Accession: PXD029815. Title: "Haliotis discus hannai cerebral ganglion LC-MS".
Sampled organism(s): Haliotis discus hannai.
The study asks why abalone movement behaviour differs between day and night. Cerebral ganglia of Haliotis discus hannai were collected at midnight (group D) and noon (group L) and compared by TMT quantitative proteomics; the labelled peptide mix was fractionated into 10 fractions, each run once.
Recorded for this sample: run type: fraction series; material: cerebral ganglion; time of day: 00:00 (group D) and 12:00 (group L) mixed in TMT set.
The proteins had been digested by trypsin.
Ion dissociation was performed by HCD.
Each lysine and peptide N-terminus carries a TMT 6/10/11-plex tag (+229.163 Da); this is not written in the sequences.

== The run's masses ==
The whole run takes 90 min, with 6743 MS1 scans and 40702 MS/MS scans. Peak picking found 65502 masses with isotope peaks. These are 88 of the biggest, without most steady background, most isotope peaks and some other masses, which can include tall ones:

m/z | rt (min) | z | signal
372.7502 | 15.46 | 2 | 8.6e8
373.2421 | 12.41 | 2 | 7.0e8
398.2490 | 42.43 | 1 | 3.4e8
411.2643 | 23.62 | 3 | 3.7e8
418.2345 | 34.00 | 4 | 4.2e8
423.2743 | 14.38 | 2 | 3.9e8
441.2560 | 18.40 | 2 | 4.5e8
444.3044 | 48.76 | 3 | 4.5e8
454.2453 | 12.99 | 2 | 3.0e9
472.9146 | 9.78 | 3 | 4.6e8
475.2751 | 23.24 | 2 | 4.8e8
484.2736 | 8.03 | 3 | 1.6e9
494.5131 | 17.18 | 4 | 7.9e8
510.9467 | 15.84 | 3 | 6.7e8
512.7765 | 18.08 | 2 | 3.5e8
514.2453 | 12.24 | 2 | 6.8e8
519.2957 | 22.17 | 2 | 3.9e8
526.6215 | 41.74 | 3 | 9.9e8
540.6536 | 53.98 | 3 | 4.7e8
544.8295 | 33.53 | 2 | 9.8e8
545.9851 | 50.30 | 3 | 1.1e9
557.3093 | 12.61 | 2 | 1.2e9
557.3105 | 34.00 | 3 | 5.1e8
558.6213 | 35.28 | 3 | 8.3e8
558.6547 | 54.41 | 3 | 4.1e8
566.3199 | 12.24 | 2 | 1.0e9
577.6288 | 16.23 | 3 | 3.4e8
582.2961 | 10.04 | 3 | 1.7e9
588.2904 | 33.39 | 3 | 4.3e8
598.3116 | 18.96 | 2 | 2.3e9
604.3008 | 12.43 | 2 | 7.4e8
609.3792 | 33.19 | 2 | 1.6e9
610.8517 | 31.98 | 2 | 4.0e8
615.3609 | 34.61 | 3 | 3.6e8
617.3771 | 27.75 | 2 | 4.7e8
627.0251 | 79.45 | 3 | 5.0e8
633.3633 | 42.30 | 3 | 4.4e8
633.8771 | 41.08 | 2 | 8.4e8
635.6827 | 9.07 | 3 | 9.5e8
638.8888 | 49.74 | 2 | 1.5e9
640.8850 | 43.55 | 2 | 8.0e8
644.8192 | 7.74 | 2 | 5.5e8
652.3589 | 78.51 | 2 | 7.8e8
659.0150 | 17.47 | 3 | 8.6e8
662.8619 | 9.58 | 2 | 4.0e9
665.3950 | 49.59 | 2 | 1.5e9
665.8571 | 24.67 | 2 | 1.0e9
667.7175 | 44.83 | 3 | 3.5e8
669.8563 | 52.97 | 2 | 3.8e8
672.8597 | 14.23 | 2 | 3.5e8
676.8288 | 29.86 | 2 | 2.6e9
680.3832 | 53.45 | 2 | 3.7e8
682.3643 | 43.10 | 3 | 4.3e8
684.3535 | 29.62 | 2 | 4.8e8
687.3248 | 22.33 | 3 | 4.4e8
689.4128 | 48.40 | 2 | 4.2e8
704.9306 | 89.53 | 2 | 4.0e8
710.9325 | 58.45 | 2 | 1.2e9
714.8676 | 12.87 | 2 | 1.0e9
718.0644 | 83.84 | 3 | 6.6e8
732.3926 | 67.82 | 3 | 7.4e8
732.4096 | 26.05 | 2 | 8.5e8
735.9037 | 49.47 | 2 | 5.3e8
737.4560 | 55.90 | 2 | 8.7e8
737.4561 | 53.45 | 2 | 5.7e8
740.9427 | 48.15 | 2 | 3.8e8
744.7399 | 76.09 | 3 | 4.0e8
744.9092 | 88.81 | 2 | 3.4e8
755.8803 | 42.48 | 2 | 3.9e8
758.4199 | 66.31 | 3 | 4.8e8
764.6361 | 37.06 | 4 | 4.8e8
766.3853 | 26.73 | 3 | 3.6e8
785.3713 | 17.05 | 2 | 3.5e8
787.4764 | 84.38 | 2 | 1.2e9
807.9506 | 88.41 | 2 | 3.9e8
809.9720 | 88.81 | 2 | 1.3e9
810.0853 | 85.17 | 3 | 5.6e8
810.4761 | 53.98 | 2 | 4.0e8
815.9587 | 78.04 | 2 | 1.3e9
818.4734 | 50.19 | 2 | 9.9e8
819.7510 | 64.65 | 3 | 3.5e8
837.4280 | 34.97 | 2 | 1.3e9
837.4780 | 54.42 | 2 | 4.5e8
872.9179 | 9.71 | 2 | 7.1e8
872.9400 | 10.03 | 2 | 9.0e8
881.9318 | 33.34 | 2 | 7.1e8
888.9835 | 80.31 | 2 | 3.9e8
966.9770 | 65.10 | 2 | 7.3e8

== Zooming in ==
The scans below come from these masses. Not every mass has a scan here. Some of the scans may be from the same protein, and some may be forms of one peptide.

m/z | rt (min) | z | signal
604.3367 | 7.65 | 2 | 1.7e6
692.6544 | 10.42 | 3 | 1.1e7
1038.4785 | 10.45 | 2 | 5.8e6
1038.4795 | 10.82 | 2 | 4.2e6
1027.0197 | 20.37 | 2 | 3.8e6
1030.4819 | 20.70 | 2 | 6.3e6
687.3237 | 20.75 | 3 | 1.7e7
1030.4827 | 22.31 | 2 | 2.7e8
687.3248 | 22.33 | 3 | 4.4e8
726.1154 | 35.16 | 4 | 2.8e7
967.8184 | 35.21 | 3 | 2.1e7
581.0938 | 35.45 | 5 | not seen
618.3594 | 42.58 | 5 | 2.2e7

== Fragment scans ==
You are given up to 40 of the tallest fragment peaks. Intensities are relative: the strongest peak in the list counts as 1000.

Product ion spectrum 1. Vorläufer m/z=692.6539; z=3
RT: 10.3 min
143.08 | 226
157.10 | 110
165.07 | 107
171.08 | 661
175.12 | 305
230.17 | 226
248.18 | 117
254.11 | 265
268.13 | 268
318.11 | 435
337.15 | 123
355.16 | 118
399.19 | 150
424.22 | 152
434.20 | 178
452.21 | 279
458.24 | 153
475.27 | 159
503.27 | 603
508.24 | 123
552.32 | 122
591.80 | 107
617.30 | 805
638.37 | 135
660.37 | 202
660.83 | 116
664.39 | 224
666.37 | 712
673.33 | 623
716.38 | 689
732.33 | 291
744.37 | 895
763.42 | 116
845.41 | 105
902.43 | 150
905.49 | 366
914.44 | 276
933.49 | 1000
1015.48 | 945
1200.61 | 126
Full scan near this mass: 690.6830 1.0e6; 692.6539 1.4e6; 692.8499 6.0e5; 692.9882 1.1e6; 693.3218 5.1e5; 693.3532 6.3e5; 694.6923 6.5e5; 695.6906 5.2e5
Call: SGEP[Oxidation]GAP[Oxidation]GM[Oxidation]P[Oxidation]GLDGAQGER (prob. 75%)
From: Type I collagen (A0A3G1ZIU1, Haliotis discus), if the peptide is right
Labelled peaks:
mz,ion
175.12,y1
617.30,y6
732.33,y7
845.41,y8
902.43,y9
1015.48,y10
508.24,y10^2
503.27,b3
673.33,b5
744.37,b6
914.44,b8
475.27,a3
716.38,a6
143.08,internal P[Oxidation]G-CO
171.08,internal P[Oxidation]G
318.11,internal P[Oxidation]GM[Oxidation]
355.16,internal P[Oxidation]GAP[Oxidation]
399.19,internal P[Oxidation]GLD
230.17,tag ion

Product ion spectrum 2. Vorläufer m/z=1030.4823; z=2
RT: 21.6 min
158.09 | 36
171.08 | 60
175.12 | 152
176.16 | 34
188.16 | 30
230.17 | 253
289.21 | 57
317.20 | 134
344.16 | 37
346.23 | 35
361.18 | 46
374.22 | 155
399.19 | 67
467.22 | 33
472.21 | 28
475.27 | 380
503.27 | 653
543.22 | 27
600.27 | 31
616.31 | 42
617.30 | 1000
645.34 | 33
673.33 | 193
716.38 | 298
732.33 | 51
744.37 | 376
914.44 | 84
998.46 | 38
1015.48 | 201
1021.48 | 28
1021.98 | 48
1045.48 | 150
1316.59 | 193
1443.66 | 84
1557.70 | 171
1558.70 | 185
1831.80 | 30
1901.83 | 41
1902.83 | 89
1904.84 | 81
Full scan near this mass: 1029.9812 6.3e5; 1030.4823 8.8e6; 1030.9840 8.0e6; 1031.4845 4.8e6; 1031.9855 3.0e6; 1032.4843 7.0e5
Call: SGEP[Oxidation]GAP[Oxidation]GMP[Oxidation]GLDGAQGER (prob. 75%)
From: Type I collagen (A0A3G1ZIU1, Haliotis discus), if the peptide is right
Labelled peaks:
mz,ion
175.12,y1
361.18,y3
617.30,y6
732.33,y7
1015.48,y10
1316.59,y13
1557.70,y16
317.20,b1
374.22,b2
503.27,b3
616.31,b4
673.33,b5
744.37,b6
914.44,b8
1045.48,b9
1443.66,b13
158.09,y1-NH3
344.16,y3-NH3
472.21,y4-NH3
600.27,y6-NH3
998.46,y10-NH3
289.21,a1
346.23,a2
475.27,a3
645.34,a5
716.38,a6
1021.48,p-H2O^2
171.08,internal P[Oxidation]G
399.19,internal P[Oxidation]GLD
543.22,internal P[Oxidation]GAP[Oxidation]GM
230.17,tag ion
1021.98,p-H2O^2+i
1558.70,y16+i

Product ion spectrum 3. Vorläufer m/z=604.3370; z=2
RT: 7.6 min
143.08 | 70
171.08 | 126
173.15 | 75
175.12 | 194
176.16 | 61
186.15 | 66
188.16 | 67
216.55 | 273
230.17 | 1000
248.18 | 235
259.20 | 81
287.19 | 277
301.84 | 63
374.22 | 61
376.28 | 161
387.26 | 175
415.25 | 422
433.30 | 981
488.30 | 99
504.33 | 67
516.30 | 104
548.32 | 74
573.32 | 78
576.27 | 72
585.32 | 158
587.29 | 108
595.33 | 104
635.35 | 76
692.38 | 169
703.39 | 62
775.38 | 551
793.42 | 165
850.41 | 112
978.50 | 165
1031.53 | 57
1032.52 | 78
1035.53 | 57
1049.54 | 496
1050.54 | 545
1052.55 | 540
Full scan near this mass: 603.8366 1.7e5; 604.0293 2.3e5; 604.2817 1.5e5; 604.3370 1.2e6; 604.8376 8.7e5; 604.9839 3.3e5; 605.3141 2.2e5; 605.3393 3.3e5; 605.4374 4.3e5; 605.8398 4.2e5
Call: GQTGSDGK (prob. 99%)
From: Type I collagen (A0A3G1ZIU1, Haliotis discus)
Labelled peaks:
mz,ion
376.28,y1
433.30,y2
548.32,y3
635.35,y4
692.38,y5
793.42,y6
287.19,b1
415.25,b2
516.30,b3
573.32,b4
775.38,b6
259.20,a1
387.26,a2
488.30,a3
595.33,p-H2O^2
230.17,tag ion

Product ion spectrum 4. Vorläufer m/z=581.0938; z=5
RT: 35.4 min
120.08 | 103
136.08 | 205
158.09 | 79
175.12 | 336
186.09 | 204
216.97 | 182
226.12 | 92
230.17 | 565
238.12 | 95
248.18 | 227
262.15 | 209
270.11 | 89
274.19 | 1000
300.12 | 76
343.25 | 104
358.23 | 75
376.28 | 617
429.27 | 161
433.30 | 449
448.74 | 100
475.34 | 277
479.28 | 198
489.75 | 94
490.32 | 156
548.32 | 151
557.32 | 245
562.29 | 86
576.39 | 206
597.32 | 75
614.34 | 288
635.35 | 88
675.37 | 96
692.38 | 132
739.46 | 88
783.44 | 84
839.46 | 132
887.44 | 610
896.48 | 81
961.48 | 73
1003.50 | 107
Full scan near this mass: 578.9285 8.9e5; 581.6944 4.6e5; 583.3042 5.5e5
Compared with scan 3, this peptide measures about 1693.77 Da heavier. Shared peaks include scan 3's y1, y2, y3, y4 and y5.
Call: AGAQGPQGPTGLSGPTGEMGQTGSDGK (prob. 90%)
From: Type I collagen (A0A3G1ZIU1, Haliotis discus)
Labelled peaks:
mz,ion
376.28,y1
433.30,y2
548.32,y3
635.35,y4
692.38,y5
358.23,b2
429.27,b3
557.32,b4
614.34,b5
839.46,b7
896.48,b8
961.48,y8-NH3
597.32,b5-NH3
230.17,tag ion

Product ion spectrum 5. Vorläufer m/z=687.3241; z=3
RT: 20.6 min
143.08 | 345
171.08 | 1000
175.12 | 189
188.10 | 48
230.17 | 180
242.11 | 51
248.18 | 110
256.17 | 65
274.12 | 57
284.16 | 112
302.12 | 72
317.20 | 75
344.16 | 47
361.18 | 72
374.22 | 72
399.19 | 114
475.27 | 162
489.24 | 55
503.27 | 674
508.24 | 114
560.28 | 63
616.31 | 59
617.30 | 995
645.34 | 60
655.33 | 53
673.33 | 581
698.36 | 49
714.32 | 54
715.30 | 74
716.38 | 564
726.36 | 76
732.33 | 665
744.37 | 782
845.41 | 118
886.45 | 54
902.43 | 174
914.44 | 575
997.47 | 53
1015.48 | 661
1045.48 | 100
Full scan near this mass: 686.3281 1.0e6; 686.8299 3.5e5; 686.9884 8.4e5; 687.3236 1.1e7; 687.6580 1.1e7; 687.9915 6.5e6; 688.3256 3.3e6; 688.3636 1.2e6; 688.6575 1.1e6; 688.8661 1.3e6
Call: SGEP[Oxidation]GAP[Oxidation]GMP[Oxidation]GLDGAQGER (prob. 75%)
From: Type I collagen (A0A3G1ZIU1, Haliotis discus), if the peptide is right
Labelled peaks:
mz,ion
175.12,y1
361.18,y3
489.24,y4
560.28,y5
617.30,y6
732.33,y7
845.41,y8
902.43,y9
1015.48,y10
508.24,y10^2
317.20,b1
374.22,b2
503.27,b3
616.31,b4
673.33,b5
744.37,b6
914.44,b8
1045.48,b9
344.16,y3-NH3
714.32,y7-H2O
715.30,y7-NH3
997.47,y10-H2O
655.33,b5-H2O
726.36,b6-H2O
475.27,a3
645.34,a5
716.38,a6
886.45,a8
143.08,internal P[Oxidation]G-CO
171.08,internal P[Oxidation]G
242.11,internal P[Oxidation]GA
284.16,internal P[Oxidation]GL
302.12,internal P[Oxidation]GM
399.19,internal P[Oxidation]GLD
230.17,tag ion

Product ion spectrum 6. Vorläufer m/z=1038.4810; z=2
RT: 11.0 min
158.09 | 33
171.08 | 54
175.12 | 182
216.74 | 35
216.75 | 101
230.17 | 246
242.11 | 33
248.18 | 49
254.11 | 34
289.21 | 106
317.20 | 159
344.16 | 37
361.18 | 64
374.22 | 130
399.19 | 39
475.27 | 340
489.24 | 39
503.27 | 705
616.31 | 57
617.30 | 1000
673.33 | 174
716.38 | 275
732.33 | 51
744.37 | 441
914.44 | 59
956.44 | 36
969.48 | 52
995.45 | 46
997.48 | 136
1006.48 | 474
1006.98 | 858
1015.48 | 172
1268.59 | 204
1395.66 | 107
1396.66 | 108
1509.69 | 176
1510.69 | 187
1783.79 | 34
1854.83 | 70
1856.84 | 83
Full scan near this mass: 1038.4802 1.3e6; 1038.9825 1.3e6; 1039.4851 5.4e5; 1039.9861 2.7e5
Call: SGEP[Oxidation]GAP[Oxidation]GM[Oxidation]P[Oxidation]GLDGAQGER (prob. 75%)
From: Type I collagen (A0A3G1ZIU1, Haliotis discus), if the peptide is right
Labelled peaks:
mz,ion
175.12,y1
361.18,y3
489.24,y4
617.30,y6
732.33,y7
1015.48,y10
317.20,b1
374.22,b2
503.27,b3
616.31,b4
673.33,b5
744.37,b6
914.44,b8
158.09,y1-NH3
344.16,y3-NH3
997.48,y10-H2O
1268.59,y13-CH4SO
1509.69,y16-CH4SO
1395.66,b13-CH4SO
289.21,a1
475.27,a3
716.38,a6
1006.48,p-CH4SO^2
171.08,internal P[Oxidation]G
242.11,internal P[Oxidation]GA
399.19,internal P[Oxidation]GLD
230.17,tag ion
1006.98,p-CH4SO^2+i
1396.66,b13-CH4SO+i
1510.69,y16-CH4SO+i

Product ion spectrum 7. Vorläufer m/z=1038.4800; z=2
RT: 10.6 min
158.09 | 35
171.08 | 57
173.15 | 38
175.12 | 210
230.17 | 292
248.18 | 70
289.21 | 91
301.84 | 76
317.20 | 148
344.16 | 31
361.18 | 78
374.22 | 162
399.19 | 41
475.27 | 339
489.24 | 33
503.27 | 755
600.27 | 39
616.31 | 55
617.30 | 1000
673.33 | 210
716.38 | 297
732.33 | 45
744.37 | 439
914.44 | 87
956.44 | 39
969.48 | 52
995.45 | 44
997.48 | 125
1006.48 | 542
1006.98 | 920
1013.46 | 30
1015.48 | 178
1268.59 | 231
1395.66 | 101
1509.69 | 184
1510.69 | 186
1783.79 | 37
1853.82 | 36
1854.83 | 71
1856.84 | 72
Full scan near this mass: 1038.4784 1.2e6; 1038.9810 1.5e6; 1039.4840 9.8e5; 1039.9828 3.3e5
Call: SGEP[Oxidation]GAP[Oxidation]GM[Oxidation]P[Oxidation]GLDGAQGER (prob. 75%)
From: Type I collagen (A0A3G1ZIU1, Haliotis discus), if the peptide is right
Labelled peaks:
mz,ion
175.12,y1
361.18,y3
489.24,y4
617.30,y6
732.33,y7
1015.48,y10
317.20,b1
374.22,b2
503.27,b3
616.31,b4
673.33,b5
744.37,b6
914.44,b8
158.09,y1-NH3
344.16,y3-NH3
600.27,y6-NH3
997.48,y10-H2O
1268.59,y13-CH4SO
1509.69,y16-CH4SO
1395.66,b13-CH4SO
289.21,a1
475.27,a3
716.38,a6
1006.48,p-CH4SO^2
171.08,internal P[Oxidation]G
399.19,internal P[Oxidation]GLD
230.17,tag ion
1006.98,p-CH4SO^2+i
1510.69,y16-CH4SO+i

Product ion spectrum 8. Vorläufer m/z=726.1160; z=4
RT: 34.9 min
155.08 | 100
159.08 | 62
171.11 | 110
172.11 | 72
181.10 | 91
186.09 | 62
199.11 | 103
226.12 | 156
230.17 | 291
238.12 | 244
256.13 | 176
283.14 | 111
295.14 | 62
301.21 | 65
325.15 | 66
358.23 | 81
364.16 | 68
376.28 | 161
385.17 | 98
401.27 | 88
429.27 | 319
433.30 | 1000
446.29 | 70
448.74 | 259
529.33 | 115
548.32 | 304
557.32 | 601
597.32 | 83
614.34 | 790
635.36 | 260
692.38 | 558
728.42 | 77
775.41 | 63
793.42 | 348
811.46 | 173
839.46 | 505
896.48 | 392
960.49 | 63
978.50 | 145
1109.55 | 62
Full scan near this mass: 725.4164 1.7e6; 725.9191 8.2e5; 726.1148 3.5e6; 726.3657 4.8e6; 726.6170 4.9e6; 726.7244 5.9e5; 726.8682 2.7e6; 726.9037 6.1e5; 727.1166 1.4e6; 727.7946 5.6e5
Same neutral mass as scan 4, in a different charge state. Recurring here: that scan's b5, b7, b8, y1, y2, y3, y4 and y5.
Call: AGAQGPQGPTGLSGPTGEMGQTGSDGK (prob. 99%)
From: Type I collagen (A0A3G1ZIU1, Haliotis discus)
Labelled peaks:
mz,ion
376.28,y1
433.30,y2
548.32,y3
635.36,y4
692.38,y5
793.42,y6
978.50,y8
1109.55,y9
301.21,b1
358.23,b2
429.27,b3
557.32,b4
614.34,b5
839.46,b7
896.48,b8
775.41,y6-H2O
960.49,y8-H2O
597.32,b5-NH3
401.27,a3
529.33,a4
811.46,a7
155.08,internal GP
159.08,internal TG
171.11,internal GL
181.10,internal PT-H2O
186.09,internal QG
199.11,internal PT
226.12,internal PQ
238.12,internal GPT-H2O
256.13,internal GPT
283.14,internal QGP
385.17,internal PTGE
230.17,tag ion

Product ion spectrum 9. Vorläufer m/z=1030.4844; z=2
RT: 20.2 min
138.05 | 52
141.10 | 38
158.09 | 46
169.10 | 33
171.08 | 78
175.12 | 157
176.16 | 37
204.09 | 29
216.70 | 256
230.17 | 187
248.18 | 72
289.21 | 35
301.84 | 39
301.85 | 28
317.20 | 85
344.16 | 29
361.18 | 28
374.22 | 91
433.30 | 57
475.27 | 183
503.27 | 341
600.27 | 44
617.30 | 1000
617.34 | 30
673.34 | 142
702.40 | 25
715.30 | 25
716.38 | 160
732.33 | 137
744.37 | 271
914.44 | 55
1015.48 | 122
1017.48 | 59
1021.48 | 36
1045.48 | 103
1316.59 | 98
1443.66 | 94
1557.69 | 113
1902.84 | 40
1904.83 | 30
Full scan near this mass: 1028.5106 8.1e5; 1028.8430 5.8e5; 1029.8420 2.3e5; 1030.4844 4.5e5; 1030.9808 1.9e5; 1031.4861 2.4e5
Call: SGEP[Oxidation]GAP[Oxidation]GMP[Oxidation]GLDGAQGER (prob. 75%)
From: Type I collagen (A0A3G1ZIU1, Haliotis discus), if the peptide is right
Labelled peaks:
mz,ion
175.12,y1
361.18,y3
617.30,y6
732.33,y7
1015.48,y10
1316.59,y13
1557.69,y16
317.20,b1
374.22,b2
503.27,b3
673.34,b5
744.37,b6
914.44,b8
1045.48,b9
1443.66,b13
158.09,y1-NH3
344.16,y3-NH3
600.27,y6-NH3
715.30,y7-NH3
289.21,a1
475.27,a3
716.38,a6
1017.48,a9
1021.48,p-H2O^2
171.08,internal P[Oxidation]G
230.17,tag ion

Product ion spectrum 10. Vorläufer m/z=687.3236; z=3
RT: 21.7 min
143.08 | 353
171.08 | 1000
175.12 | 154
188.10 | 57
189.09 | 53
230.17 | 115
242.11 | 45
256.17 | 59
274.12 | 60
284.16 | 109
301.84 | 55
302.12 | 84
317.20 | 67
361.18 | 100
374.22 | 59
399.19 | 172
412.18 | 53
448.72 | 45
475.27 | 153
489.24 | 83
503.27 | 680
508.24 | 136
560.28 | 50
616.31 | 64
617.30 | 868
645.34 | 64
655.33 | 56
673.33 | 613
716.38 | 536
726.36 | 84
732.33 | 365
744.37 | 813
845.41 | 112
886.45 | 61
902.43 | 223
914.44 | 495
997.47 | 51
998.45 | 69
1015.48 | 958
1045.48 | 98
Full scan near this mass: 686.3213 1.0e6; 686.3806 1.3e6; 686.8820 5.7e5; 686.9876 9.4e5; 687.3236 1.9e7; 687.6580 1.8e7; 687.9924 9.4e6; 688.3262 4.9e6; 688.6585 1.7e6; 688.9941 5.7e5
Call: SGEP[Oxidation]GAP[Oxidation]GMP[Oxidation]GLDGAQGER (prob. 75%)
From: Type I collagen (A0A3G1ZIU1, Haliotis discus), if the peptide is right
Labelled peaks:
mz,ion
175.12,y1
361.18,y3
489.24,y4
560.28,y5
617.30,y6
732.33,y7
845.41,y8
902.43,y9
1015.48,y10
508.24,y10^2
317.20,b1
374.22,b2
503.27,b3
616.31,b4
673.33,b5
744.37,b6
914.44,b8
1045.48,b9
997.47,y10-H2O
998.45,y10-NH3
655.33,b5-H2O
726.36,b6-H2O
475.27,a3
645.34,a5
716.38,a6
886.45,a8
143.08,internal P[Oxidation]G-CO
171.08,internal P[Oxidation]G
242.11,internal P[Oxidation]GA
284.16,internal P[Oxidation]GL
302.12,internal P[Oxidation]GM
399.19,internal P[Oxidation]GLD
412.18,internal P[Oxidation]GAP[Oxidation]G
230.17,tag ion

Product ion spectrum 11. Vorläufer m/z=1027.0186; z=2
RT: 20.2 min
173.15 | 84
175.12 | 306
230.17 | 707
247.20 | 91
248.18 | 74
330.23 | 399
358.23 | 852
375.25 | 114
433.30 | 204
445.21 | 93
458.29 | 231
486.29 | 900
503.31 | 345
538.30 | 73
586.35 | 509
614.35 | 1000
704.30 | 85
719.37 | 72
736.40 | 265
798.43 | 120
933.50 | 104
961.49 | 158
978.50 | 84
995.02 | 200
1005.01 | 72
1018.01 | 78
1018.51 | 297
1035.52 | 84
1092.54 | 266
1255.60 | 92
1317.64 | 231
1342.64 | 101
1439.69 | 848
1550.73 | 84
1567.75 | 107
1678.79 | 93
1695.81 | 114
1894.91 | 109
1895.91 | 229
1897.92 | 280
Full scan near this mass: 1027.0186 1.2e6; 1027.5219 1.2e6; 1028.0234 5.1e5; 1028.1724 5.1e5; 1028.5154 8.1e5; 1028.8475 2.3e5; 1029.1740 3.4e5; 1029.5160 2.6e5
Call: GLSGPTGEM[Oxidation]GQTGSDGK (prob. 50%); or GLSGP[Oxidation]TGEMGQTGSDGK (prob. 10%)
From: Type I collagen (A0A3G1ZIU1, Haliotis discus), if the peptide is right
Labelled peaks (best match):
mz,ion
433.30,y2
978.50,y8
961.49,y8-NH3
995.02,p-CH4SO^2
1018.01,p-H2O^2
1018.51,p-NH3^2
230.17,tag ion

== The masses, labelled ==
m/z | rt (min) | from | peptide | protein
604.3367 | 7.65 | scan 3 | GQTGSDGK | Type I collagen (A0A3G1ZIU1)
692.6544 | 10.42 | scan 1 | SGEP[Oxidation]GAP[Oxidation]GM[Oxidation]P[Oxidation]GLDGAQGER (uncertain) | Type I collagen (A0A3G1ZIU1), if the peptide is right
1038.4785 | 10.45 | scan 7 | SGEP[Oxidation]GAP[Oxidation]GM[Oxidation]P[Oxidation]GLDGAQGER (uncertain) | Type I collagen (A0A3G1ZIU1), if the peptide is right
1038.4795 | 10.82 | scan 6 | SGEP[Oxidation]GAP[Oxidation]GM[Oxidation]P[Oxidation]GLDGAQGER (uncertain) | Type I collagen (A0A3G1ZIU1), if the peptide is right
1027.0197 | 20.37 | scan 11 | GLSGPTGEM[Oxidation]GQTGSDGK (only a guess) | Type I collagen (A0A3G1ZIU1), if the peptide is right
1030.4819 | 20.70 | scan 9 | SGEP[Oxidation]GAP[Oxidation]GMP[Oxidation]GLDGAQGER (uncertain) | Type I collagen (A0A3G1ZIU1), if the peptide is right
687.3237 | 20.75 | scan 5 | SGEP[Oxidation]GAP[Oxidation]GMP[Oxidation]GLDGAQGER (uncertain) | Type I collagen (A0A3G1ZIU1), if the peptide is right
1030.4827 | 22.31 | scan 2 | SGEP[Oxidation]GAP[Oxidation]GMP[Oxidation]GLDGAQGER (uncertain) | Type I collagen (A0A3G1ZIU1), if the peptide is right
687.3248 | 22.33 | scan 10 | SGEP[Oxidation]GAP[Oxidation]GMP[Oxidation]GLDGAQGER (uncertain) | Type I collagen (A0A3G1ZIU1), if the peptide is right
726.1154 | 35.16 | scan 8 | AGAQGPQGPTGLSGPTGEMGQTGSDGK | Type I collagen (A0A3G1ZIU1)
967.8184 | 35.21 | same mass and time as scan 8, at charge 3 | AGAQGPQGPTGLSGPTGEMGQTGSDGK | Type I collagen (A0A3G1ZIU1)
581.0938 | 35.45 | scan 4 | AGAQGPQGPTGLSGPTGEMGQTGSDGK | Type I collagen (A0A3G1ZIU1)
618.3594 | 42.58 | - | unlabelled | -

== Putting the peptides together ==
- Scans 3, 4 and 8: 2 peptides of Type I collagen (A0A3G1ZIU1, Haliotis discus). These scans cover residues 741-767 of its 1378 residues. Scans 1, 2, 5, 6, 7, 9, 10 and 11 may belong here too.